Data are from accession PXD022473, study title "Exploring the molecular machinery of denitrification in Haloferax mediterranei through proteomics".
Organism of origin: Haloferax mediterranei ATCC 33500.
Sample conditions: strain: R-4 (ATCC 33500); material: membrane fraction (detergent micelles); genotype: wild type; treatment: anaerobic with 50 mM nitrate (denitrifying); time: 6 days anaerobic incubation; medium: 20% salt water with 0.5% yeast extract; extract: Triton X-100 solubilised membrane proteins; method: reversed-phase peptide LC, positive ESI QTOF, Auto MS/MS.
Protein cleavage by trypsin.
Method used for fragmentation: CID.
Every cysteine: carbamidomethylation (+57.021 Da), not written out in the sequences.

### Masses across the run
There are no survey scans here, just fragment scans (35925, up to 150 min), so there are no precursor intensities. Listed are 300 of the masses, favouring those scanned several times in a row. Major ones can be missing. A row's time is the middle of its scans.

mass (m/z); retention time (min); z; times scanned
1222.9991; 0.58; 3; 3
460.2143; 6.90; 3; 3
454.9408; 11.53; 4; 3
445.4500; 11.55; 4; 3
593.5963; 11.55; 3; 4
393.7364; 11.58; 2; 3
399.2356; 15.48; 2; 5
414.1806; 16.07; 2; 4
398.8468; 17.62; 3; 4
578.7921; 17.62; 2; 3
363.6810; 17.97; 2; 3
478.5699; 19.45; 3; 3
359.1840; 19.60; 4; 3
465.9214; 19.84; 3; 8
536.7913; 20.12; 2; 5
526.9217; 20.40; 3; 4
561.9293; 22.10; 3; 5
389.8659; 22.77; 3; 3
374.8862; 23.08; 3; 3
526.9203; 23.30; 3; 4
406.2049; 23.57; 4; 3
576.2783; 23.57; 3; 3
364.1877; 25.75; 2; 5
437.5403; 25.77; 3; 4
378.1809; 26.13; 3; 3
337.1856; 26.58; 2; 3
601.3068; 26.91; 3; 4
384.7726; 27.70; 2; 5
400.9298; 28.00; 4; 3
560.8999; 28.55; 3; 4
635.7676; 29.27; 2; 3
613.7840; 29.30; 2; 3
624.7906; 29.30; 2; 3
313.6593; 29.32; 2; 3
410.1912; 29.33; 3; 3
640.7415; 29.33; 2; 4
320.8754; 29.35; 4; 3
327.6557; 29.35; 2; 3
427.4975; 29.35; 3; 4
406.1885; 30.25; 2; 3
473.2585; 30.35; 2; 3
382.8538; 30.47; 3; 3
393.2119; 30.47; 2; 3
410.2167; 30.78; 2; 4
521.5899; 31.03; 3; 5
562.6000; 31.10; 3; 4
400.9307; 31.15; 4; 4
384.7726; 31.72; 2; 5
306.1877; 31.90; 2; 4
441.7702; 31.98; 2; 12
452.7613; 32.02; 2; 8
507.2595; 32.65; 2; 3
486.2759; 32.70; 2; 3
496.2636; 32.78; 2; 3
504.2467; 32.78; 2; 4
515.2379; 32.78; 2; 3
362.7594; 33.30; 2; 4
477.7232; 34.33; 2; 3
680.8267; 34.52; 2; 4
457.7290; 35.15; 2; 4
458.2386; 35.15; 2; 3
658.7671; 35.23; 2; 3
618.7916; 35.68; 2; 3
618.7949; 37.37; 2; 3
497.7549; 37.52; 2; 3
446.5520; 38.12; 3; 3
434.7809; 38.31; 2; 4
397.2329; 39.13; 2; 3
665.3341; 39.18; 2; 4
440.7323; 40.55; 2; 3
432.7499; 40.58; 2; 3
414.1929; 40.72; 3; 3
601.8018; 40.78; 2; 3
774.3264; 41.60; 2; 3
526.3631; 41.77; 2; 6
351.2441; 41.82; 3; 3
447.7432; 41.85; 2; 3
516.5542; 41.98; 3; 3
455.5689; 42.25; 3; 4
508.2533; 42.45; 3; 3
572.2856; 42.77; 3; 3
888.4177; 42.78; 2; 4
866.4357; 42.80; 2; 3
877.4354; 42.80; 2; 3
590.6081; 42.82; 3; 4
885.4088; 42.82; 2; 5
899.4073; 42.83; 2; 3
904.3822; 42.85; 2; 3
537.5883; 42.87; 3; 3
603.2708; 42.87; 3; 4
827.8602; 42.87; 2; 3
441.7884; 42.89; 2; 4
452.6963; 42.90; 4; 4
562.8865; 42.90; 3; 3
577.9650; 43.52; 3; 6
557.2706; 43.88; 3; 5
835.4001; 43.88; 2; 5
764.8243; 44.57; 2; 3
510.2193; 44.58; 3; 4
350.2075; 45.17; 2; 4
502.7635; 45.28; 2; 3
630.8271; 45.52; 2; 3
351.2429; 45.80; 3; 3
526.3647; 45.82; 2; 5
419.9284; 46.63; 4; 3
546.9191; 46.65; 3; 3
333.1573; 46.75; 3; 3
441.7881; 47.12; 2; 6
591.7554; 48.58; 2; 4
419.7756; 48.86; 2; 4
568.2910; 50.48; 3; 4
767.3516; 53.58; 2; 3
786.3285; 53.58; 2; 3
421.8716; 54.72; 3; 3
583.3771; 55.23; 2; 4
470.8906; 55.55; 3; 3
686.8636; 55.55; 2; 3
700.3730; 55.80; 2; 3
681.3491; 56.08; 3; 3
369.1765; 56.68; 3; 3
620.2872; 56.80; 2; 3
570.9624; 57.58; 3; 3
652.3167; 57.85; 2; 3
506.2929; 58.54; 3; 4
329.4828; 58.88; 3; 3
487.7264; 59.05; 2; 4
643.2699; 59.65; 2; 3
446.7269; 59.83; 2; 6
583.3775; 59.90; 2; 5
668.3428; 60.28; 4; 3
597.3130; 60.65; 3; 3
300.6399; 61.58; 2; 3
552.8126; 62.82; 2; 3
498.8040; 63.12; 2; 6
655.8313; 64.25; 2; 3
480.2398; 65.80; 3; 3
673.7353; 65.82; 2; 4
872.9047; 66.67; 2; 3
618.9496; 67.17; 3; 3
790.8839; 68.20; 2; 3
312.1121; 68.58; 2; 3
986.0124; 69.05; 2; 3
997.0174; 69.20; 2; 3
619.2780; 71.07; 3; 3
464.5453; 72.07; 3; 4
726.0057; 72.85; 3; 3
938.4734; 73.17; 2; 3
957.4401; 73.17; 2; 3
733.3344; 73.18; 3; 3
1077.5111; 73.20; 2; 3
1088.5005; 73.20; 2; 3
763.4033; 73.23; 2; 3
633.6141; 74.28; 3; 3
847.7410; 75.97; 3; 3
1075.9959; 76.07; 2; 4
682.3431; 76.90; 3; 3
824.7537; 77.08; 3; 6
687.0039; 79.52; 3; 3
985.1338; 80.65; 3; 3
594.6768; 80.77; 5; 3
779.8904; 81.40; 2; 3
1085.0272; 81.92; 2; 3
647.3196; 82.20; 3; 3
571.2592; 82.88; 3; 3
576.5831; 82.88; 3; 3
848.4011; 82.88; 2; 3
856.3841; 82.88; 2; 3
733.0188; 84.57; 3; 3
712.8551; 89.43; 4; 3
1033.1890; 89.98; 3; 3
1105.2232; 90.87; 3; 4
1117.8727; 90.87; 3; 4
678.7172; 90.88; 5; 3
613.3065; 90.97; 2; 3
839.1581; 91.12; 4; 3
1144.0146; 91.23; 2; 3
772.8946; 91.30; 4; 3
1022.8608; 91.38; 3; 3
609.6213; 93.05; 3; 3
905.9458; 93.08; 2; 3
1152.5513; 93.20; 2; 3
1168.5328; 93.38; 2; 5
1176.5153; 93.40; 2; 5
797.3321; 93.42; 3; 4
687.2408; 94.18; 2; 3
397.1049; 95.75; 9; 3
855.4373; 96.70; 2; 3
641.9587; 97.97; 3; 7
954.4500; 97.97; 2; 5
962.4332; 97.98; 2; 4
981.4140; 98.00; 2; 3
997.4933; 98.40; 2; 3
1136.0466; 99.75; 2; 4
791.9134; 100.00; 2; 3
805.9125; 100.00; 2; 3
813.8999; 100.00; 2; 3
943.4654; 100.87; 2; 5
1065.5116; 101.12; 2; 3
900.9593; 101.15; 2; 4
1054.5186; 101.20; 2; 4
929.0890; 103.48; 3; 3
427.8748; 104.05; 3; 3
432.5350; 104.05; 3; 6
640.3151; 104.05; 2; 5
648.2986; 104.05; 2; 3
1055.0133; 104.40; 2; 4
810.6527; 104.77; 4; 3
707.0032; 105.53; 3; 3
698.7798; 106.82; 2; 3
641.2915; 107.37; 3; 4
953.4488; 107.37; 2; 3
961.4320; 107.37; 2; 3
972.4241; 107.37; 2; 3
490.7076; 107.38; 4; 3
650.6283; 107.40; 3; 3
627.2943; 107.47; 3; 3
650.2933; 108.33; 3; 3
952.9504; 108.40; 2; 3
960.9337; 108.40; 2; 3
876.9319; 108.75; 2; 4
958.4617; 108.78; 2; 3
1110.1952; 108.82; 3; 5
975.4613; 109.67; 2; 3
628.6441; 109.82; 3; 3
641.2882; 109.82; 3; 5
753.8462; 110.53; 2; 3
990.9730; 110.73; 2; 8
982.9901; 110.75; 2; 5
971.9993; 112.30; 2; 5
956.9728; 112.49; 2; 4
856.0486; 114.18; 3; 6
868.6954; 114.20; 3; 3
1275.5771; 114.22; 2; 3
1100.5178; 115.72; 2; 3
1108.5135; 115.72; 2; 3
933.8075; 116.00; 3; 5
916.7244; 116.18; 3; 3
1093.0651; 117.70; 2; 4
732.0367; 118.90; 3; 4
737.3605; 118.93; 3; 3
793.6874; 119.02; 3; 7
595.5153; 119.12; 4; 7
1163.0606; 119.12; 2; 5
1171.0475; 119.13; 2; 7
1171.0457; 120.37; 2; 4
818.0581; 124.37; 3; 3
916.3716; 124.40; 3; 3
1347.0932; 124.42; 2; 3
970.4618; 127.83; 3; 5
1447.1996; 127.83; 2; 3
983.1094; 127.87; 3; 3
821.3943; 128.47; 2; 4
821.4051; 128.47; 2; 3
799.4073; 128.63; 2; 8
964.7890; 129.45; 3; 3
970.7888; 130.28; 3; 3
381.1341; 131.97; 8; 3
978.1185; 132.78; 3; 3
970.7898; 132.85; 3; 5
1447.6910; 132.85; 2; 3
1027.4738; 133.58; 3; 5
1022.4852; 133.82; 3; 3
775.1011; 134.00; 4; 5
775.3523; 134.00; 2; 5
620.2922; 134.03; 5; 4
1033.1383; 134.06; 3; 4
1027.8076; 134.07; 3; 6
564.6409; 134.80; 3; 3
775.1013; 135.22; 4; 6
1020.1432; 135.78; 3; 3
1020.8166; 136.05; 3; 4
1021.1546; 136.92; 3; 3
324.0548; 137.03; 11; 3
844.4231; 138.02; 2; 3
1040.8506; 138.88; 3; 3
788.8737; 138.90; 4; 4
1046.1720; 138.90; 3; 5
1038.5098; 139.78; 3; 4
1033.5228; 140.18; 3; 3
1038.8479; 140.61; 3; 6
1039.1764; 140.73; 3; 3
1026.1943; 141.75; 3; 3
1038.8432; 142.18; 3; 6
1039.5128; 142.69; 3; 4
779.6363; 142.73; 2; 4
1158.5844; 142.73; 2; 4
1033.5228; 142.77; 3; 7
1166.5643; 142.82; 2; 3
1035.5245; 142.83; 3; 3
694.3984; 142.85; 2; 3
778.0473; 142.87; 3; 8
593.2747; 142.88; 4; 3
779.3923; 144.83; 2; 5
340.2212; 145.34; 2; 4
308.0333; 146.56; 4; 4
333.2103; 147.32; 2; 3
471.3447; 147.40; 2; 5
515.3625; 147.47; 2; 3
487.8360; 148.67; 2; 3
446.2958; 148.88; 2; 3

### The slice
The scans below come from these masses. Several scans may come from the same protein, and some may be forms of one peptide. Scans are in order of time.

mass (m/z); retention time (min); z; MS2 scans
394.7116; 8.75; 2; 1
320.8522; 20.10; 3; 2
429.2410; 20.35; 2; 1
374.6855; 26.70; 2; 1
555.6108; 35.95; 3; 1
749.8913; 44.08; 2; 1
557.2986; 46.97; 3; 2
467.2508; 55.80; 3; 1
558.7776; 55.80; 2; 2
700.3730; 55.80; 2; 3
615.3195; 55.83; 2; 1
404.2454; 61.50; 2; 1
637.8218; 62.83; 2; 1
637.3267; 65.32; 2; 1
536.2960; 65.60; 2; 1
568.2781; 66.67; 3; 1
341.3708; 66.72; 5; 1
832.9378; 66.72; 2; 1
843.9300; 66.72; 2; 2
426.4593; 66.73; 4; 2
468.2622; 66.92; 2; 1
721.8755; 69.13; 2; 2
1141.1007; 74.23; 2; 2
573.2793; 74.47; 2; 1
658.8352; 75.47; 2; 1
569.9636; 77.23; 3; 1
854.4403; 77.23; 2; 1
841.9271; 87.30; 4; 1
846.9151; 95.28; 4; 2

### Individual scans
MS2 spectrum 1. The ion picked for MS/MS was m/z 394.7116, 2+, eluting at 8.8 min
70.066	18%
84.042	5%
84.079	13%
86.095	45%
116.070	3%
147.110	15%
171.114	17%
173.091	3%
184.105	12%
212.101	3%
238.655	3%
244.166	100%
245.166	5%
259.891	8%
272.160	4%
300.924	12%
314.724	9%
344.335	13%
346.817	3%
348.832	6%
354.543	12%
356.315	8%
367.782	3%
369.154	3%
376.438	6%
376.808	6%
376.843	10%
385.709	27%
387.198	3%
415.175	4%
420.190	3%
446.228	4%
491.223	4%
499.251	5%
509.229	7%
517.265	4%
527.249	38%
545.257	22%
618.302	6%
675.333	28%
Matched peaks: 244.166 is y2 +PK | 446.228 is y4 +SD | 517.265 is y5 +A | 618.302 is y6 +T | 675.333 is y7 +G | 171.114 is b2 +LG | 272.160 is b3 +T | 545.257 is b6 +ASD | 499.251 is y5-H2O | 527.249 is b6-H2O | 385.709 is precursor-H2O++ | 173.091 is TA internal | 70.066 is imm P | 86.095 is imm L/I
Peptide: LGTASDPK
Probability correct: 0.98
Alternative assignments: none close

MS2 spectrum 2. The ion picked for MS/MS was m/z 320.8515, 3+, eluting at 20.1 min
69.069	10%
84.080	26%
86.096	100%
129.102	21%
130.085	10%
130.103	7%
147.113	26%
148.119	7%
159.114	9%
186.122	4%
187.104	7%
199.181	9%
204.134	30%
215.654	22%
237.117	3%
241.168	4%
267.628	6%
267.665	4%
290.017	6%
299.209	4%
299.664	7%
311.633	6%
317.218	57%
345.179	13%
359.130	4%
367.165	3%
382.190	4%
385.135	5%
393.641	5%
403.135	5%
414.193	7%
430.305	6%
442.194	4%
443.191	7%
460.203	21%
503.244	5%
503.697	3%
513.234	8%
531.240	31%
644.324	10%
Matched peaks: 147.113 is y1 +K | 204.134 is y2 +G | 317.218 is y3 +L | 159.114 is y3++ | 430.305 is y4 +I | 215.654 is y4++ | 345.179 is b3 +KSE | 460.203 is b4 +D | 531.240 is b5 +A | 644.324 is b6 +I | 129.102 is y1-H2O | 130.085 is y1-NH3 | 186.122 is y2-H2O | 299.209 is y3-H2O | 442.194 is b4-H2O | 513.234 is b5-H2O | 503.244 is a5 | 84.080 is imm K-NH3 | 86.096 is imm L/I
Peptide: KSEDAILGK
Probability correct: 0.99
Alternative assignments: none close

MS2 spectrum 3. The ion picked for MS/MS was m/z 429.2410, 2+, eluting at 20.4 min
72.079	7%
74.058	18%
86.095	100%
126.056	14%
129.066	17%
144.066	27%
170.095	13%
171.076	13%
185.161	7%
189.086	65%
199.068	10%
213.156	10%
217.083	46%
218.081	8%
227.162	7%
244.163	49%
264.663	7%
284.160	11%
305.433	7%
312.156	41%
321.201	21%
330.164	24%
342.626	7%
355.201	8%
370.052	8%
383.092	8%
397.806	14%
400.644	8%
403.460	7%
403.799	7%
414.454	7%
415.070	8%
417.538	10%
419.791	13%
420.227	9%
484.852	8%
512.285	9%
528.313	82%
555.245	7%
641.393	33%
Matched peaks: 244.163 is y2 +PK | 528.313 is y5 +VGQ | 264.663 is y5++ | 641.393 is y6 +I | 321.201 is y6++ | 217.083 is b2 +DT | 330.164 is b3 +I | 355.201 is y3-NH3 | 199.068 is b2-H2O | 312.156 is b3-H2O | 189.086 is a2 | 420.227 is precursor-H2O++ | 213.156 is IV internal | 72.079 is imm V | 86.095 is imm L/I
Peptide: DTIVGQPK
Probability correct: 0.65
Alternative assignments: something unlisted (0.35)

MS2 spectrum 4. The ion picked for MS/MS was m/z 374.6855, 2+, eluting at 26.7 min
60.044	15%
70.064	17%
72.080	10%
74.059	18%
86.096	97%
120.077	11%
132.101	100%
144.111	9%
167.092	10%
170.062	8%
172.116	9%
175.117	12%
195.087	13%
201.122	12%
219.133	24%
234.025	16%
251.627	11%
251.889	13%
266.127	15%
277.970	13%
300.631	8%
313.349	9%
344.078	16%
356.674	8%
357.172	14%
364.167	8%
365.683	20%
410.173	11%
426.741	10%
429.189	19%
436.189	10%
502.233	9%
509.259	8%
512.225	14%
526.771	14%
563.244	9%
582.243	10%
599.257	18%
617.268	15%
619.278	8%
Matched peaks: 132.101 is y1 +L | 219.133 is y2 +S | 195.087 is b2 +GH | 266.127 is b3 +A | 429.189 is b4 +Y | 617.268 is b6 +TS | 201.122 is y2-H2O | 512.225 is b5-H2O | 599.257 is b6-H2O | 167.092 is a2 | 365.683 is precursor-H2O++ | 60.044 is imm S | 74.059 is imm T | 86.096 is imm L/I
Peptide: GHAYTSL
Probability correct: 0.95
Alternative assignments: none close

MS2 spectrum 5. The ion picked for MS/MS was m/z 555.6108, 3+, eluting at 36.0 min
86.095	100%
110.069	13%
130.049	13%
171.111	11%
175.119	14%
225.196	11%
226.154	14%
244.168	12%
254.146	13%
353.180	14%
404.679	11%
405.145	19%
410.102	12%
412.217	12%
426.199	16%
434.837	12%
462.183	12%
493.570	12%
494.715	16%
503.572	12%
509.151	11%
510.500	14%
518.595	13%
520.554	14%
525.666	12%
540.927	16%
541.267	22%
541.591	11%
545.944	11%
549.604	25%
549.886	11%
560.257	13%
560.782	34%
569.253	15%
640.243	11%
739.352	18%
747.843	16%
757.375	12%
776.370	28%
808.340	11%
Matched peaks: none
Peptide: no confident match

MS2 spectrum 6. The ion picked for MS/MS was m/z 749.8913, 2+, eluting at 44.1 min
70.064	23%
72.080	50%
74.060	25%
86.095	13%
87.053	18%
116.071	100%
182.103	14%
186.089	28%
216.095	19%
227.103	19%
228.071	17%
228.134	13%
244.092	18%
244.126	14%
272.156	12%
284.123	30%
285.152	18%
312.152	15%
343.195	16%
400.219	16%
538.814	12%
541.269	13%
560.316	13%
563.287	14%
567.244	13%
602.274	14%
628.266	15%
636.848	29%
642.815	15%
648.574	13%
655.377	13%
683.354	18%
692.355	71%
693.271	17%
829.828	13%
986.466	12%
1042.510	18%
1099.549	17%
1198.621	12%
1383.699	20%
Matched peaks: 116.071 is y1 +P | 244.126 is y2 +Q | 400.219 is y4 +VG | 272.156 is b3 +LGT | 343.195 is b4 +A | 986.466 is b10 | 1099.549 is b11 +I | 1198.621 is b12 +V | 1383.699 is b14 +GQ | 692.355 is b14++ | 227.103 is y2-NH3 | 284.123 is y3-NH3 | 541.269 is b11-H2O++ | 683.354 is b14-H2O++ | 285.152 is VGQ internal | 70.064 is imm P | 72.080 is imm V | 74.060 is imm T | 86.095 is imm L/I
Peptide: LGTASDPKDTIVGQP
Probability correct: 0.99
Alternative assignments: none close

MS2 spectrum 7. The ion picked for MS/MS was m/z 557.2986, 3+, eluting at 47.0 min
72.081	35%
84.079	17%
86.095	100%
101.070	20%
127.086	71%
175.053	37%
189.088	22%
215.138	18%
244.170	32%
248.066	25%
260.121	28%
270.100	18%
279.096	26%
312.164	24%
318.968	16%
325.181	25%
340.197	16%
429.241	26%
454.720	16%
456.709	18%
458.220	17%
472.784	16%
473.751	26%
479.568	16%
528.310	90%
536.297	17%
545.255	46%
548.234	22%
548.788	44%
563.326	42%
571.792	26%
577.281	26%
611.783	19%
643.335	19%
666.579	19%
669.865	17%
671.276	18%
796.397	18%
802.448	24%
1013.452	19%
Matched peaks: none
Peptide: unidentified

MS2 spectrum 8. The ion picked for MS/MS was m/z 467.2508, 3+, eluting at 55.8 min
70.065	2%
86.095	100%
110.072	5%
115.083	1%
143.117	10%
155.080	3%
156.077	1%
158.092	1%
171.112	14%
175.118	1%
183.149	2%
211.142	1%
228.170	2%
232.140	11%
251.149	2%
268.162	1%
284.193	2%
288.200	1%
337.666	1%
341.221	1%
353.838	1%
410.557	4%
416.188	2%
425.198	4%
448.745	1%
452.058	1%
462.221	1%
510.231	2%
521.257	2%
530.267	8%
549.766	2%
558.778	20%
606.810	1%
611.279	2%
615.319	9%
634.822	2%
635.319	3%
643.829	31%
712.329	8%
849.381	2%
Matched peaks: 175.118 is y1 +R | 232.140 is y2 +G | 510.231 is y4 +YD | 611.279 is y5 +T | 712.329 is y6 +T | 849.381 is y7 +H | 425.198 is y7++ | 530.267 is y9++ +PL | 558.778 is y10++ +G | 615.319 is y11++ +L | 643.829 is y12++ +G | 171.112 is b2 +LG | 284.193 is b3 +L | 341.221 is b4 +G | 158.092 is y1-NH3 | 416.188 is y7-H2O++ | 521.257 is y9-H2O++ | 549.766 is y10-H2O++ | 606.810 is y11-NH3++ | 634.822 is y12-H2O++ | 635.319 is y12-NH3++ | 143.117 is a2 | 155.080 is GP internal | 251.149 is LH internal | 70.065 is imm P | 86.095 is imm L/I | 110.072 is imm H
Peptide: LGLGPLHTTYDGR
Probability correct: 0.99
Alternative assignments: none close

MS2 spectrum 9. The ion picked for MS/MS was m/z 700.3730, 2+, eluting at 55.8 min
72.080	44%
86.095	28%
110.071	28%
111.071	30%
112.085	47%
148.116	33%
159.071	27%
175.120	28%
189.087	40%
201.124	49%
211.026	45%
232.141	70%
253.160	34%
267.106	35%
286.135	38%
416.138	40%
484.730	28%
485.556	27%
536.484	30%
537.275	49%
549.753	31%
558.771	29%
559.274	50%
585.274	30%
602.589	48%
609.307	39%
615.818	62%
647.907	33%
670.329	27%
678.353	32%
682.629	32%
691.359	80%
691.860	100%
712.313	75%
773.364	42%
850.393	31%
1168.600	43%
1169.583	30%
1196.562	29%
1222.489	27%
The same neutral mass as scan 8, at another charge and at about the same time. Recurring here: that scan's y1, y2, y6 and y10++.
Matched peaks: 175.120 is y1 +R | 232.141 is y2 +G | 712.313 is y6 | 558.771 is y10++ | 1168.600 is b11 | 691.359 is precursor-H2O++ | 691.860 is precursor-NH3++ | 86.095 is imm L/I | 110.071 is imm H
Peptide: LGLGPLHTTYDGR
Probability correct: 0.90
Alternative assignments: none close

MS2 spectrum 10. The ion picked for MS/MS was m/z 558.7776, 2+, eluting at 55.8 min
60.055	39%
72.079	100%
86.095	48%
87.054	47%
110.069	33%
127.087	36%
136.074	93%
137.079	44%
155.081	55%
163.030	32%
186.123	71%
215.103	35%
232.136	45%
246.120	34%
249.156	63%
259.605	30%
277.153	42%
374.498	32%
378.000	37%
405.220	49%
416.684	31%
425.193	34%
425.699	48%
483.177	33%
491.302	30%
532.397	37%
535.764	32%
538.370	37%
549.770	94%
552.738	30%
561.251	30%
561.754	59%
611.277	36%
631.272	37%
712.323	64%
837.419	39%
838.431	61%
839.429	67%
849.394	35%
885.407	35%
Relative to scan 8, the neutral mass is about 283.19 Da lighter. Recurring here: that scan's y5, y6 and y7++.
Matched peaks: 611.277 is y5 | 712.323 is y6 +T | 425.193 is y7++ +H | 155.081 is b2 +GP | 405.220 is b4 +LH | 885.407 is b8 | 416.684 is y7-NH3++ | 127.087 is a2 | 549.770 is precursor-H2O++ | 86.095 is imm L/I | 110.069 is imm H | 136.074 is imm Y
Peptide: GPLHTTYDGR
Probability correct: 0.99
Alternative assignments: none close

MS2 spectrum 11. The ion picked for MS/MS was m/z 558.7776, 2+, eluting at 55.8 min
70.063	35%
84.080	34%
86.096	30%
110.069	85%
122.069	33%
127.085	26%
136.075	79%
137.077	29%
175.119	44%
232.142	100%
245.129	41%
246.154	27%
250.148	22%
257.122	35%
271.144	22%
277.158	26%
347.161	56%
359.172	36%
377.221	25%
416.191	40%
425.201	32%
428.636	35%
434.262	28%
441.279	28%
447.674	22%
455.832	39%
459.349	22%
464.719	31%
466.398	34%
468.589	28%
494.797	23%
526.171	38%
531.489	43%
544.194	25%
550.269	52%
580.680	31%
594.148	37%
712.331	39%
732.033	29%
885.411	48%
The same precursor as scan 10 and at about the same time. Shared peaks include scan 10's b8, y6 and y7++.
Matched peaks: 175.119 is y1 +R | 232.142 is y2 +G | 347.161 is y3 +D | 712.331 is y6 +TTY | 425.201 is y7++ +H | 885.411 is b8 | 416.191 is y7-H2O++ | 127.085 is a2 | 550.269 is precursor-NH3++ | 70.063 is imm P | 86.096 is imm L/I | 110.069 is imm H | 136.075 is imm Y
Peptide: GPLHTTYDGR
Probability correct: 0.98
Alternative assignments: none close

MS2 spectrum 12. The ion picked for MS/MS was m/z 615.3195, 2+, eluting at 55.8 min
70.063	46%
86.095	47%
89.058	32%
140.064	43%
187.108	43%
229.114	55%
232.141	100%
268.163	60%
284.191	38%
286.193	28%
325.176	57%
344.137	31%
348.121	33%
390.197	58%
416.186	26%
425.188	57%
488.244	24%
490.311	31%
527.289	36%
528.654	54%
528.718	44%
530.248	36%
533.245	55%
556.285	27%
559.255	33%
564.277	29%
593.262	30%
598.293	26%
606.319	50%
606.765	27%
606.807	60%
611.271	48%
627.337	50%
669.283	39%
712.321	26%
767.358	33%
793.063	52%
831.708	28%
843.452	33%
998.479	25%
Against scan 10, the neutral mass is about 113.08 Da heavier. Shared peaks include that scan's y5, y6 and y7++. Moved by the same mass: that scan's b2 to 268.163 (b3 here), b8 to 998.479 (b9 here).
Matched peaks: 232.141 is y2 +GR | 611.271 is y5 +TYD | 712.321 is y6 +T | 425.188 is y7++ +H | 268.163 is b3 +LGP | 998.479 is b9 | 593.262 is y5-H2O | 416.186 is y7-H2O++ | 606.319 is precursor-H2O++ | 606.807 is precursor-NH3++ | 70.063 is imm P | 86.095 is imm L/I
Peptide: LGPLHTTYDGR
Probability correct: 0.99
Alternative assignments: none close

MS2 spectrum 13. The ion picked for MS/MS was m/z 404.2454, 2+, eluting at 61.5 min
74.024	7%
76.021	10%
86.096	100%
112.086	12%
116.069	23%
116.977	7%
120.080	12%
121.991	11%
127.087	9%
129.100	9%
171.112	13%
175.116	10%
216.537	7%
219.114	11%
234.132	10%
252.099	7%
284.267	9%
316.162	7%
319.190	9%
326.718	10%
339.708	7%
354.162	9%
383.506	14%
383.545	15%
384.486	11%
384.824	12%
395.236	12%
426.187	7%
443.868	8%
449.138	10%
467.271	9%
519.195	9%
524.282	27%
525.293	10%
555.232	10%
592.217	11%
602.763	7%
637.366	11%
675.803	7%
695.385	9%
Matched peaks: none
Peptide: none found

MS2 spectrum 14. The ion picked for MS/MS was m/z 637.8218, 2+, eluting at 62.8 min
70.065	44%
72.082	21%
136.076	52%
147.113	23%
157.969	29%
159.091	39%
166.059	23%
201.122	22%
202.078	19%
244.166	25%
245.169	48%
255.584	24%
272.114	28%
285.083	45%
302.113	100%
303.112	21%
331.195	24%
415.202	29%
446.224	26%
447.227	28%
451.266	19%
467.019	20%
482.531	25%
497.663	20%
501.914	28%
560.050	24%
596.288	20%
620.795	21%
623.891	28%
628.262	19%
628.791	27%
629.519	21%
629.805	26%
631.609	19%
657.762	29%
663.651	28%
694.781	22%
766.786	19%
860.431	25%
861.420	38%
Matched peaks: 147.113 is y1 +K | 244.166 is y2 +P | 331.195 is y3 +S | 446.224 is y4 +N(deam) | 860.431 is y8 | 302.113 is b2 +WD | 70.065 is imm P | 159.091 is imm W
Peptide: WDIETAIN(deam)SPK
Probability correct: 0.99
Alternative assignments: none close

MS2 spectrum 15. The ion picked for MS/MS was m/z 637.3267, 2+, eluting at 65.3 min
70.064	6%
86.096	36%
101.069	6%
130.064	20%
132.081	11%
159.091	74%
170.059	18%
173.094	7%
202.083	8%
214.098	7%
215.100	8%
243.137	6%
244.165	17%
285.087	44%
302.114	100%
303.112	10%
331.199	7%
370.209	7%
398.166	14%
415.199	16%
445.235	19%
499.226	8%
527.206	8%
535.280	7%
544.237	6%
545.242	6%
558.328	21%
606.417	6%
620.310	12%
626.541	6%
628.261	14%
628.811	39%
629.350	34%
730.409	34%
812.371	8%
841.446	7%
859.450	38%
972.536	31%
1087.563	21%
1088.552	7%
Against scan 14, this peptide measures about 0.99 Da lighter. Recurring here: scan 14's b2, y2 and y3. Shifted by that mass: scan 14's y4 to 445.235, y8 to 859.450.
Matched peaks: 244.165 is y2 +PK | 331.199 is y3 +S | 445.235 is y4 +N | 558.328 is y5 +I | 629.350 is y6 +A | 730.409 is y7 +T | 859.450 is y8 +E | 972.536 is y9 +I | 1087.563 is y10 +D | 302.114 is b2 +WD | 415.199 is b3 +I | 544.237 is b4 +E | 841.446 is y8-H2O | 535.280 is y10-H2O++ | 628.811 is precursor-NH3++ | 202.083 is NS internal | 70.064 is imm P | 86.096 is imm L/I | 159.091 is imm W
Peptide: WDIETAINSPK
Probability correct: 0.99
Alternative assignments: none close

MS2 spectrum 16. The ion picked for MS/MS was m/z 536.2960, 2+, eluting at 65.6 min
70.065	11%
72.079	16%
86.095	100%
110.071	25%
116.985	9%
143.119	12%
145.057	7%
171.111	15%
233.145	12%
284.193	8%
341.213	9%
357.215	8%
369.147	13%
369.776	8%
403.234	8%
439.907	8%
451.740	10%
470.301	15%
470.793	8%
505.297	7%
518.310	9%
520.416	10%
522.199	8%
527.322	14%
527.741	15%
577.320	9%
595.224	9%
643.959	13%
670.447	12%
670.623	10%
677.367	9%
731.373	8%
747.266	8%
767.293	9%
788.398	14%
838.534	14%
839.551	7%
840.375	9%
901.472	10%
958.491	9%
Against scan 8, this peptide measures about 328.15 Da lighter. The peaks in common include scan 8's b2, b3 and b4.
Matched peaks: 731.373 is y6 | 788.398 is y7 +G | 901.472 is y8 +L | 958.491 is y9 +G | 171.111 is b2 +LG | 284.193 is b3 +L | 341.213 is b4 +G | 143.119 is a2 | 70.065 is imm P | 86.095 is imm L/I | 110.071 is imm H
Peptide: LGLGPLHTTY
Probability correct: 0.60
Alternative assignments: something unlisted (0.40)

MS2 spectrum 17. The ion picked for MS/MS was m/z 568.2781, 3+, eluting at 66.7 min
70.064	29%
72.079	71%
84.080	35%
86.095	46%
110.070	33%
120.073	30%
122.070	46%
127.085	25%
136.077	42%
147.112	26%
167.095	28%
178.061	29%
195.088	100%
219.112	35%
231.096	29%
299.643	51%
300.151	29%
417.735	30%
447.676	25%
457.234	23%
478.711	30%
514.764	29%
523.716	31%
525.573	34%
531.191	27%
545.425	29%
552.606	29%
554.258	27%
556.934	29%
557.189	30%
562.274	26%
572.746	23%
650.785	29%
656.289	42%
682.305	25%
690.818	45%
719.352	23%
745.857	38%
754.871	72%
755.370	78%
Matched peaks: none
Peptide: unknown

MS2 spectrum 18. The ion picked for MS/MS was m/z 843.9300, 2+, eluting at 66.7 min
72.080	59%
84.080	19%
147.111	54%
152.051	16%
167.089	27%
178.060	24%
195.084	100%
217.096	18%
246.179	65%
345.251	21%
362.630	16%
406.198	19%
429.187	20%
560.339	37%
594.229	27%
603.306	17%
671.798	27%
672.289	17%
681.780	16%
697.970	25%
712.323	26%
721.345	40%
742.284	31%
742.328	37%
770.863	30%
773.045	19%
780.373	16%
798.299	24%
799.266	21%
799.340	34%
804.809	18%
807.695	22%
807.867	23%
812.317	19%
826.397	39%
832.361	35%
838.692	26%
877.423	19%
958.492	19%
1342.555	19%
Matched peaks: 147.111 is y1 +K | 246.179 is y2 +V | 345.251 is y3 +V | 560.339 is y5 +SQ | 195.084 is b2 +GH | 429.187 is b4 +AY | 877.423 is b8 | 671.798 is b12++ | 721.345 is b13++ +V | 770.863 is b14++ +V | 712.323 is b13-H2O++ | 167.089 is a2 | 72.080 is imm V | 84.080 is imm K-NH3
Peptide: GHAYTSLFIDSQVVK + a sodium ion in place of a proton (+21.982 Da) (site open)
Probability correct: 0.90
Alternative assignments: none close

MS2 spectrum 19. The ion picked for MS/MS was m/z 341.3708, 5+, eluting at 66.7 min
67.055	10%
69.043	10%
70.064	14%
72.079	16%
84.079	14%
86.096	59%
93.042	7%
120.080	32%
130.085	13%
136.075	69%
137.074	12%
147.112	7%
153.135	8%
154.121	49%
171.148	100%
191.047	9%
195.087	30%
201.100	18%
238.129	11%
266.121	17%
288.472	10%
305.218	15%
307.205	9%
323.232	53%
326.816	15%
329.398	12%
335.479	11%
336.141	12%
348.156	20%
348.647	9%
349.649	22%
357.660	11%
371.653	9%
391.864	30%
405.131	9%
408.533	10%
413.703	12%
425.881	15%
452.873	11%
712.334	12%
Matched peaks: none
Peptide: not identified

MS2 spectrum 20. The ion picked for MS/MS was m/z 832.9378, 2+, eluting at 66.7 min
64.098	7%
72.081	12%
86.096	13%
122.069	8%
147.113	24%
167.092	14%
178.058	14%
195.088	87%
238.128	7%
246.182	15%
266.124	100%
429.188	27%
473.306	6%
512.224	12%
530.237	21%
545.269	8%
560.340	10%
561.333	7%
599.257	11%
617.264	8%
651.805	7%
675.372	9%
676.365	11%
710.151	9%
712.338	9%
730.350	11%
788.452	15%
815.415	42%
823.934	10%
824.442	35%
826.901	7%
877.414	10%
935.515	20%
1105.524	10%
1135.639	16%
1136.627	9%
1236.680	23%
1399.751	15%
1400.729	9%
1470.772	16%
Relative to scan 18, the neutral mass is about 21.98 Da lighter. The peaks in common include that scan's b2, b4, b8, y1, y2 and y5.
Matched peaks: 147.113 is y1 +K | 246.182 is y2 +V | 473.306 is y4 +QV | 560.340 is y5 +S | 675.372 is y6 +D | 788.452 is y7 +I | 935.515 is y8 +F | 1135.639 is y10 +SL | 1236.680 is y11 +T | 1399.751 is y12 +Y | 1470.772 is y13 +A | 195.088 is b2 +GH | 266.124 is b3 +A | 429.188 is b4 +Y | 530.237 is b5 +T | 617.264 is b6 +S | 730.350 is b7 +L | 877.414 is b8 +F | 1105.524 is b10 +ID | 512.224 is b5-H2O | 599.257 is b6-H2O | 712.338 is b7-H2O | 651.805 is b12-H2O++ | 167.092 is a2 | 238.128 is a3 | 823.934 is precursor-H2O++ | 72.081 is imm V | 86.096 is imm L/I
Peptide: GHAYTSLFIDSQVVK
Probability correct: 0.99
Alternative assignments: none close

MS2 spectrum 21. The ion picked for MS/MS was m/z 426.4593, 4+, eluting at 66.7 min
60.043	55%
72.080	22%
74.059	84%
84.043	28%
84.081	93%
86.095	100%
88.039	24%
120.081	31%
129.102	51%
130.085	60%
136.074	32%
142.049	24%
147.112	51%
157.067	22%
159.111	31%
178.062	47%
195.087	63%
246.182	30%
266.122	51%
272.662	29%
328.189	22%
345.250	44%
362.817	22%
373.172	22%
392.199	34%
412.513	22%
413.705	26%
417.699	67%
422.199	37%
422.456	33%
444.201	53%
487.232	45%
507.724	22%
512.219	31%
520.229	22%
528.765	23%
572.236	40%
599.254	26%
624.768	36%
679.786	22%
Against scan 20, the neutral mass is about 37.95 Da heavier. Recurring here: that scan's b2, b3, y1 and y2.
Matched peaks: 147.112 is y1 +K | 74.059 is y1++ | 246.182 is y2 +V | 345.250 is y3 +V | 413.705 is y7++ | 487.232 is y8++ +F | 195.087 is b2 +GH | 266.122 is b3 +A | 572.236 is b10++ | 679.786 is b12++ +SQ | 129.102 is y1-H2O | 130.085 is y1-NH3 | 512.219 is b5-H2O | 599.254 is b6-H2O | 422.199 is precursor-NH3++++ | 60.043 is imm S | 72.080 is imm V | 84.043 is imm Q-NH3 | 84.081 is imm K-NH3 | 86.095 is imm L/I | 120.081 is imm F | 136.074 is imm Y
Peptide: GHAYTSLFIDSQVVK and a calcium ion in place of two protons (+37.947 Da), position not fixed by the fragments
Probability correct: 0.90
Alternative assignments: none close

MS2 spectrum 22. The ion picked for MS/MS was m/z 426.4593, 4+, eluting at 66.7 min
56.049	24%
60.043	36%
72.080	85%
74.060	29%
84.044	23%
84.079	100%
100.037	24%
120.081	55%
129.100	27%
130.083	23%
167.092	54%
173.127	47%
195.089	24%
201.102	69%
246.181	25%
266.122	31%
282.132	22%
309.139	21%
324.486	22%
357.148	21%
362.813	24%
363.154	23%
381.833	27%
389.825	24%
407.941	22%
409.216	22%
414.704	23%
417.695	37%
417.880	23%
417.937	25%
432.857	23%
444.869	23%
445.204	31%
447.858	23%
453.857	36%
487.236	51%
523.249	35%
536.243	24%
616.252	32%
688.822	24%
The same precursor as scan 21 and at about the same time. Shared peaks include scan 21's b2, b3, y1++, y2 and y8++.
Matched peaks: 74.060 is y1++ +K | 246.181 is y2 +V | 173.127 is y3++ +V | 487.236 is y8++ | 195.089 is b2 +GH | 266.122 is b3 +A | 309.139 is b6++ +YTS | 167.092 is a2 | 60.043 is imm S | 72.080 is imm V | 84.044 is imm Q-NH3 | 84.079 is imm K-NH3 | 120.081 is imm F
Peptide: GHAYTSLFIDSQVVK + a calcium ion in place of two protons (+37.947 Da) (site open)
Probability correct: 0.90
Alternative assignments: none close

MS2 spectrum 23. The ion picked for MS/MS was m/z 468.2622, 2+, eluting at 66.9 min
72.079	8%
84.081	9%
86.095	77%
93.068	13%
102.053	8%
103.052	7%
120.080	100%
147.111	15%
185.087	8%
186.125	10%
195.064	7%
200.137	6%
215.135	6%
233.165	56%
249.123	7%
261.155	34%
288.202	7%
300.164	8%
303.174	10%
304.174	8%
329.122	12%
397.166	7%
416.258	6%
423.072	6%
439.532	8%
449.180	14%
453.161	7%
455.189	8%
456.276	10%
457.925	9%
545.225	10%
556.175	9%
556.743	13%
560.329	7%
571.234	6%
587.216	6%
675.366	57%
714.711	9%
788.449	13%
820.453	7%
Against scan 20, the neutral mass is about 729.35 Da lighter. Recurring here: scan 20's y1, y5, y6 and y7.
Matched peaks: 147.111 is y1 +K | 560.329 is y5 | 675.366 is y6 +D | 788.449 is y7 +I | 261.155 is b2 +FI | 456.276 is y4-NH3 | 233.165 is a2 | 72.079 is imm V | 84.081 is imm K-NH3 | 86.095 is imm L/I | 120.080 is imm F
Peptide: FIDSQVVK
Probability correct: 0.95
Alternative assignments: none close

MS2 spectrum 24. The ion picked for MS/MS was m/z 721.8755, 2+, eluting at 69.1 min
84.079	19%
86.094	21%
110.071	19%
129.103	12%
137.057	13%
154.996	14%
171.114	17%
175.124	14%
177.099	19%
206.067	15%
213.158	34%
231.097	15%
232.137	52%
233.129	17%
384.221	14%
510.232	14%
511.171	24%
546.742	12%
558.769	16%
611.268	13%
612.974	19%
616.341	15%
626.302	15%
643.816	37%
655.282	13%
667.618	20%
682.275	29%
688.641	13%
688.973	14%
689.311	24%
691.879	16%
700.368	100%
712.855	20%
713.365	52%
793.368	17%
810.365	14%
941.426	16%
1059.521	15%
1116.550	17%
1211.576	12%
Relative to scan 8, the neutral mass is about 43.01 Da heavier. Shared peaks include that scan's y2, y4, y5, y10++ and y12++. Moved by the same mass: scan 8's b4 to 384.221.
Matched peaks: 232.137 is y2 +GR | 510.232 is y4 +YD | 611.268 is y5 +T | 1059.521 is y9 | 1116.550 is y10 +G | 558.769 is y10++ | 643.816 is y12++ +GL | 384.221 is b4 | 1211.576 is b11 | 129.103 is a1 | 712.855 is precursor-H2O++ | 713.365 is precursor-NH3++ | 86.094 is imm L/I | 110.071 is imm H
Peptide: (carb)-LGLGPLHTTYDGR
Probability correct: 0.85
Alternative assignments: something unlisted (0.15)

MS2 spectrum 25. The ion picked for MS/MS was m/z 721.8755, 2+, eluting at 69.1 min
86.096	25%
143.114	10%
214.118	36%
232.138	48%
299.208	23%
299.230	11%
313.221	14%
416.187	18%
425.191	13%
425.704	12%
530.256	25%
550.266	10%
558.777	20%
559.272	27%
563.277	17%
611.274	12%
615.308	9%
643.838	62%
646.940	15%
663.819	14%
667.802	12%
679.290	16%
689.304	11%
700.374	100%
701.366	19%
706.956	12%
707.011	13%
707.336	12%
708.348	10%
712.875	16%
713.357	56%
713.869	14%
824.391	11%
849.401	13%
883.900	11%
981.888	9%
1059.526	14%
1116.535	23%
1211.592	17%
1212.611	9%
The same precursor as scan 24 and at about the same time. Recurring here: that scan's b11, y2, y5, y9, y10 and y10++.
Matched peaks: 232.138 is y2 +GR | 611.274 is y5 +TYD | 849.401 is y7 +HT | 425.191 is y7++ | 1059.526 is y9 +PL | 530.256 is y9++ | 1116.535 is y10 +G | 558.777 is y10++ | 615.308 is y11++ +L | 643.838 is y12++ +G | 214.118 is b2 +(carb)-LG | 1211.592 is b11 | 416.187 is y7-H2O++ | 550.266 is y10-NH3++ | 1212.611 is y11-NH3 | 299.208 is a3 | 712.875 is precursor-H2O++ | 713.357 is precursor-NH3++ | 86.096 is imm L/I
Peptide: (carb)-LGLGPLHTTYDGR
Probability correct: 0.70
Alternative assignments: something unlisted (0.30)

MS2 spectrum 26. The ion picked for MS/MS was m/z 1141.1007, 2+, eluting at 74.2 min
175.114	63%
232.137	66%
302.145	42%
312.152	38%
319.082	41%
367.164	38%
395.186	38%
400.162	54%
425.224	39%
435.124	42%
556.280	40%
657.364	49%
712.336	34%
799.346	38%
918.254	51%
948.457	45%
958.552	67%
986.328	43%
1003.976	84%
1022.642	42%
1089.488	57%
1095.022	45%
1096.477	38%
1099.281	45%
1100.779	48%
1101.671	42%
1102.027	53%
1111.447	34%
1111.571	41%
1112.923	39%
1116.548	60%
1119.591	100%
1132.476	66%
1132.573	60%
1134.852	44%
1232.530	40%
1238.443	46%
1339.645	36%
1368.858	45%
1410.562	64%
Matched peaks: none
Peptide: no confident match

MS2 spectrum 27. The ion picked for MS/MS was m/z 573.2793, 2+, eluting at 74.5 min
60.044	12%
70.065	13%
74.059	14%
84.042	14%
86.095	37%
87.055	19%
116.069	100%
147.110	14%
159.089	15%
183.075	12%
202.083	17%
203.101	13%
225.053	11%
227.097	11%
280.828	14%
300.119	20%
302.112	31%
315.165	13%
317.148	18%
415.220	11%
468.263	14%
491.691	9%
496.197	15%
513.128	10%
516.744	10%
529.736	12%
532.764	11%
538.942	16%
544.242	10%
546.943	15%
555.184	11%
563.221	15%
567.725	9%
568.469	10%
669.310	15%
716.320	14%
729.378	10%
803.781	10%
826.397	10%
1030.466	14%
Against scan 15, this peptide measures about 128.09 Da lighter. Shared peaks include that scan's b2 and b4. Moved by the same mass: scan 15's y2 to 116.069 (y1 here), y3 to 203.101 (y2 here), y4 to 317.148 (y3 here).
Matched peaks: 116.069 is y1 +P | 203.101 is y2 +S | 317.148 is y3 +N | 302.112 is b2 +WD | 544.242 is b4 +IE | 716.320 is b6 +TA | 1030.466 is b9 +INS | 300.119 is y3-NH3 | 159.089 is a1 | 315.165 is INS internal | 60.044 is imm S | 70.065 is imm P | 74.059 is imm T | 86.095 is imm L/I | 87.055 is imm N
Peptide: WDIETAINSP
Probability correct: 0.99
Alternative assignments: none close

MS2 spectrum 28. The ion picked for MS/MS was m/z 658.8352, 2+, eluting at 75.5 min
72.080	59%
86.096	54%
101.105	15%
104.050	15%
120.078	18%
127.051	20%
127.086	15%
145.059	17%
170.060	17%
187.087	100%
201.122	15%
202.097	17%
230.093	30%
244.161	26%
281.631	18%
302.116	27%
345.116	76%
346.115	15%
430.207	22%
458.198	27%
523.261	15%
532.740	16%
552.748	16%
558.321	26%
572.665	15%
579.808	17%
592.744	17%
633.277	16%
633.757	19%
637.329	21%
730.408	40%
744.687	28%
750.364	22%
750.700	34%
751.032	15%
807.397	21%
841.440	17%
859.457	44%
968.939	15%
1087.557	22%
Compared with scan 15, this peptide measures about 43.02 Da heavier. Shared peaks include scan 15's y2, y5, y7, y8 and y10.
Matched peaks: 244.161 is y2 +PK | 558.321 is y5 +INS | 730.408 is y7 +TA | 859.457 is y8 +E | 1087.557 is y10 +DI | 230.093 is b1 +(carb)-W | 345.116 is b2 +D | 458.198 is b3 +I | 841.440 is y8-H2O | 202.097 is a1 | 430.207 is a3 | 86.096 is imm L/I | 101.105 is imm K
Peptide: (carb)-WDIETAINSPK
Probability correct: 0.90
Alternative assignments: none close

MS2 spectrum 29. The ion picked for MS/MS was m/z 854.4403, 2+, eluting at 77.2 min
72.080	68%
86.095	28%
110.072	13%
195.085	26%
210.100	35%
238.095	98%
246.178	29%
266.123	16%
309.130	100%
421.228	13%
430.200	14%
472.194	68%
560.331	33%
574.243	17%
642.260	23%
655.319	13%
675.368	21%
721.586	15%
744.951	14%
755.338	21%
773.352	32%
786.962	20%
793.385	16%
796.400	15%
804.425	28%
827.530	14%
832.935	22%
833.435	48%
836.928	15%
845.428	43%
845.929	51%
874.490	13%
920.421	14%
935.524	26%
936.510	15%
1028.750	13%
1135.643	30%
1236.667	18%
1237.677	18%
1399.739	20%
Compared with scan 20, the neutral mass is about 43.00 Da heavier. Shared peaks include scan 20's y2, y5, y6, y8, y10, y11 and y12. Shifted by that mass: that scan's b2 to 238.095, b3 to 309.130, b4 to 472.194, b7 to 773.352, b8 to 920.421.
Matched peaks: 246.178 is y2 +VK | 560.331 is y5 +SQV | 675.368 is y6 +D | 935.524 is y8 +FI | 1135.643 is y10 +SL | 1236.667 is y11 +T | 1399.739 is y12 +Y | 804.425 is y14++ +HA | 238.095 is b2 +(carb)-GH | 309.130 is b3 +A | 472.194 is b4 +Y | 773.352 is b7 +TSL | 920.421 is b8 +F | 642.260 is b6-H2O | 755.338 is b7-H2O | 210.100 is a2 | 845.428 is precursor-H2O++ | 845.929 is precursor-NH3++ | 72.080 is imm V | 86.095 is imm L/I | 110.072 is imm H | 1237.677 is y11 M+1
Peptide: (carb)-GHAYTSLFIDSQVVK
Probability correct: 0.90
Alternative assignments: none close

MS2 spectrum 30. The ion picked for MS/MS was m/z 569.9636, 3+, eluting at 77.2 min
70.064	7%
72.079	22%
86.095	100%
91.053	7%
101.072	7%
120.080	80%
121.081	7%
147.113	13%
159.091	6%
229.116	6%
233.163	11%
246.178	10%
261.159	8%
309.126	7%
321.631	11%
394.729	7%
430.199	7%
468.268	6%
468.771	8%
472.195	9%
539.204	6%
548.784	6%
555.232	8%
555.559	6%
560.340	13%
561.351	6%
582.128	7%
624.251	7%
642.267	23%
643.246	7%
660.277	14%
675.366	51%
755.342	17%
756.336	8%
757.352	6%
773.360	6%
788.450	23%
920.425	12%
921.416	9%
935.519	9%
Same neutral mass as scan 29, in a different charge state and at about the same time. Shared peaks include that scan's b3, b4, b7, b8, y2, y5, y6 and y8.
Matched peaks: 147.113 is y1 +K | 246.178 is y2 +V | 560.340 is y5 +SQV | 675.366 is y6 +D | 788.450 is y7 +I | 394.729 is y7++ | 935.519 is y8 +F | 468.268 is y8++ | 309.126 is b3 +(carb)-GHA | 472.195 is b4 +Y | 660.277 is b6 +TS | 773.360 is b7 +L | 920.425 is b8 +F | 555.232 is b5-H2O | 642.267 is b6-H2O | 321.631 is b6-H2O++ | 755.342 is b7-H2O | 229.116 is ID internal | 233.163 is LF-CO internal | 261.159 is LF internal | 72.079 is imm V | 86.095 is imm L/I | 101.072 is imm Q | 120.080 is imm F
Peptide: (carb)-GHAYTSLFIDSQVVK
Probability correct: 0.80
Alternative assignments: something unlisted (0.20)

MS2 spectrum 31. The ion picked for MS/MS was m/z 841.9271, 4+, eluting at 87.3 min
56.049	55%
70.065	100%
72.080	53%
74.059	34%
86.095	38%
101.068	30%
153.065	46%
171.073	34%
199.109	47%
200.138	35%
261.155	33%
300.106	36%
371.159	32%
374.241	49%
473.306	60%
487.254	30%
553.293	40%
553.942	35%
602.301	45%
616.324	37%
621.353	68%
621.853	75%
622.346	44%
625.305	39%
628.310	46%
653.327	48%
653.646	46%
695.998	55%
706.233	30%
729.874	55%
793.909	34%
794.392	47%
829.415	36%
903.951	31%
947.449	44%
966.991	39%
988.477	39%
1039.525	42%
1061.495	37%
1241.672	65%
Matched peaks: 74.059 is y1++ +K | 261.155 is y2 +N | 374.241 is y3 +L | 473.306 is y4 +V | 1241.672 is y11 | 621.353 is y11++ | 628.310 is b5 | 729.874 is b13++ | 793.909 is b14++ +Q | 829.415 is b15++ +A | 553.293 is b15+++ | 602.301 is b16+++ +M(ox) | 1061.495 is b19++ +STE | 988.477 is b18-NH3++ | 199.109 is PT internal | 70.065 is imm P | 72.080 is imm V | 86.095 is imm L/I | 621.853 is y11++ M+1
Peptide: IDVHYNPGHIQAIQAM(ox)STEPTGDWLVVLNK with an M+2 precursor
Probability correct: 0.90
Alternative assignments: none close

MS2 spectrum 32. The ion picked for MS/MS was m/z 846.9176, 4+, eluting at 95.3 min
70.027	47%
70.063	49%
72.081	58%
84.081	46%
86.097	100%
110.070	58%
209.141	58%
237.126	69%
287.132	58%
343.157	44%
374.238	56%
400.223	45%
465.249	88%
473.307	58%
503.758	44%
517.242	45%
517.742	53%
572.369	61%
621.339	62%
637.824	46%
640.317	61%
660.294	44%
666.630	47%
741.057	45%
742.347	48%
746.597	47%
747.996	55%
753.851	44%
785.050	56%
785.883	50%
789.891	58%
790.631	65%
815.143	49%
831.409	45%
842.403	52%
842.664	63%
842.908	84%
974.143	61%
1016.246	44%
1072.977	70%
Matched peaks: 374.238 is y3 +LNK | 473.307 is y4 +V | 572.369 is y5 +V | 621.339 is y11++ | 974.143 is y26+++ | 465.249 is b4 | 742.347 is b6 +YN | 517.242 is b9++ +PGH | 637.824 is b11++ +IQ | 789.891 is y14-H2O++ | 842.403 is precursor-H2O++++ | 842.664 is precursor-NH3++++ | 70.063 is imm P | 72.081 is imm V | 84.081 is imm K-NH3 | 86.097 is imm L/I | 110.070 is imm H | 517.742 is b9++ M+1 | 842.908 is precursor-NH3++++ M+1
Peptide: IDVHYNPGHIQAIQAMSTEPTGDWLVVLNK plus a calcium ion in place of two protons (+37.947 Da), site not determined
Probability correct: 0.40
Alternative assignments: something unlisted (0.60)

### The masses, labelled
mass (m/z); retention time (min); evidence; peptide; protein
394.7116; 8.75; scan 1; LGTASDPK; nosZ
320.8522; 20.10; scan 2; KSEDAILGK; nosZ
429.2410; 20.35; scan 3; DTIVGQPK (uncertain); nosZ, if the peptide is right
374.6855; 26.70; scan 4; GHAYTSL; nosZ
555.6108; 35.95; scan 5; unlabelled; -
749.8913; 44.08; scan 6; LGTASDPKDTIVGQP; nosZ
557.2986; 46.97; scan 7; unlabelled; -
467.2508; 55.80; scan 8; LGLGPLHTTYDGR; nosZ
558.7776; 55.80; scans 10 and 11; GPLHTTYDGR; nosZ
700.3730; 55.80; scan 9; LGLGPLHTTYDGR; nosZ
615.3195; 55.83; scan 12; LGPLHTTYDGR; nosZ
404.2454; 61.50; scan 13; unlabelled; -
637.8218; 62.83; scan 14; WDIETAIN(deam)SPK; nosZ
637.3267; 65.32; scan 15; WDIETAINSPK; nosZ
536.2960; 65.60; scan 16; LGLGPLHTTY (uncertain); nosZ, if the peptide is right
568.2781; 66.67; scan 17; unlabelled; -
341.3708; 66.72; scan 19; unlabelled; -
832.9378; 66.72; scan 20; GHAYTSLFIDSQVVK; nosZ
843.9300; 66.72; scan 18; GHAYTSLFIDSQVVK with a sodium ion in place of a proton (+21.982 Da); the site is not settled; nosZ
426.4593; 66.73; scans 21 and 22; GHAYTSLFIDSQVVK, carrying a calcium ion in place of two protons (+37.947 Da) at an undetermined site; nosZ
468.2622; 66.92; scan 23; FIDSQVVK; nosZ
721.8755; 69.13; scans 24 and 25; (carb)-LGLGPLHTTYDGR; nosZ
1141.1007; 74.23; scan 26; unlabelled; -
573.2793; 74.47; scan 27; WDIETAINSP; nosZ
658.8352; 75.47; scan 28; (carb)-WDIETAINSPK; nosZ
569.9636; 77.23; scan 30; (carb)-GHAYTSLFIDSQVVK (uncertain); nosZ, if the peptide is right
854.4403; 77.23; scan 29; (carb)-GHAYTSLFIDSQVVK; nosZ
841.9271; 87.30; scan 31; IDVHYNPGHIQAIQAM(ox)STEPTGDWLVVLNK with an M+2 precursor; nosZ
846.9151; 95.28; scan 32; IDVHYNPGHIQAIQAMSTEPTGDWLVVLNK + a calcium ion in place of two protons (+37.947 Da) (site open) (only a guess); nosZ, if the peptide is right

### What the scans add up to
- Scans 1, 2, 4, 6, 8, 9, 10, 11, 12, 14, 15, 18, 20, 21, 22, 23, 24, 27, 28, 29 and 31: 12 peptides of Nitrous-oxide reductase (nosZ, I3R9L6). These scans cover residues 393-407 and 409-486 of its 670 residues. Scans 3, 16, 25, 30 and 32 may belong here too.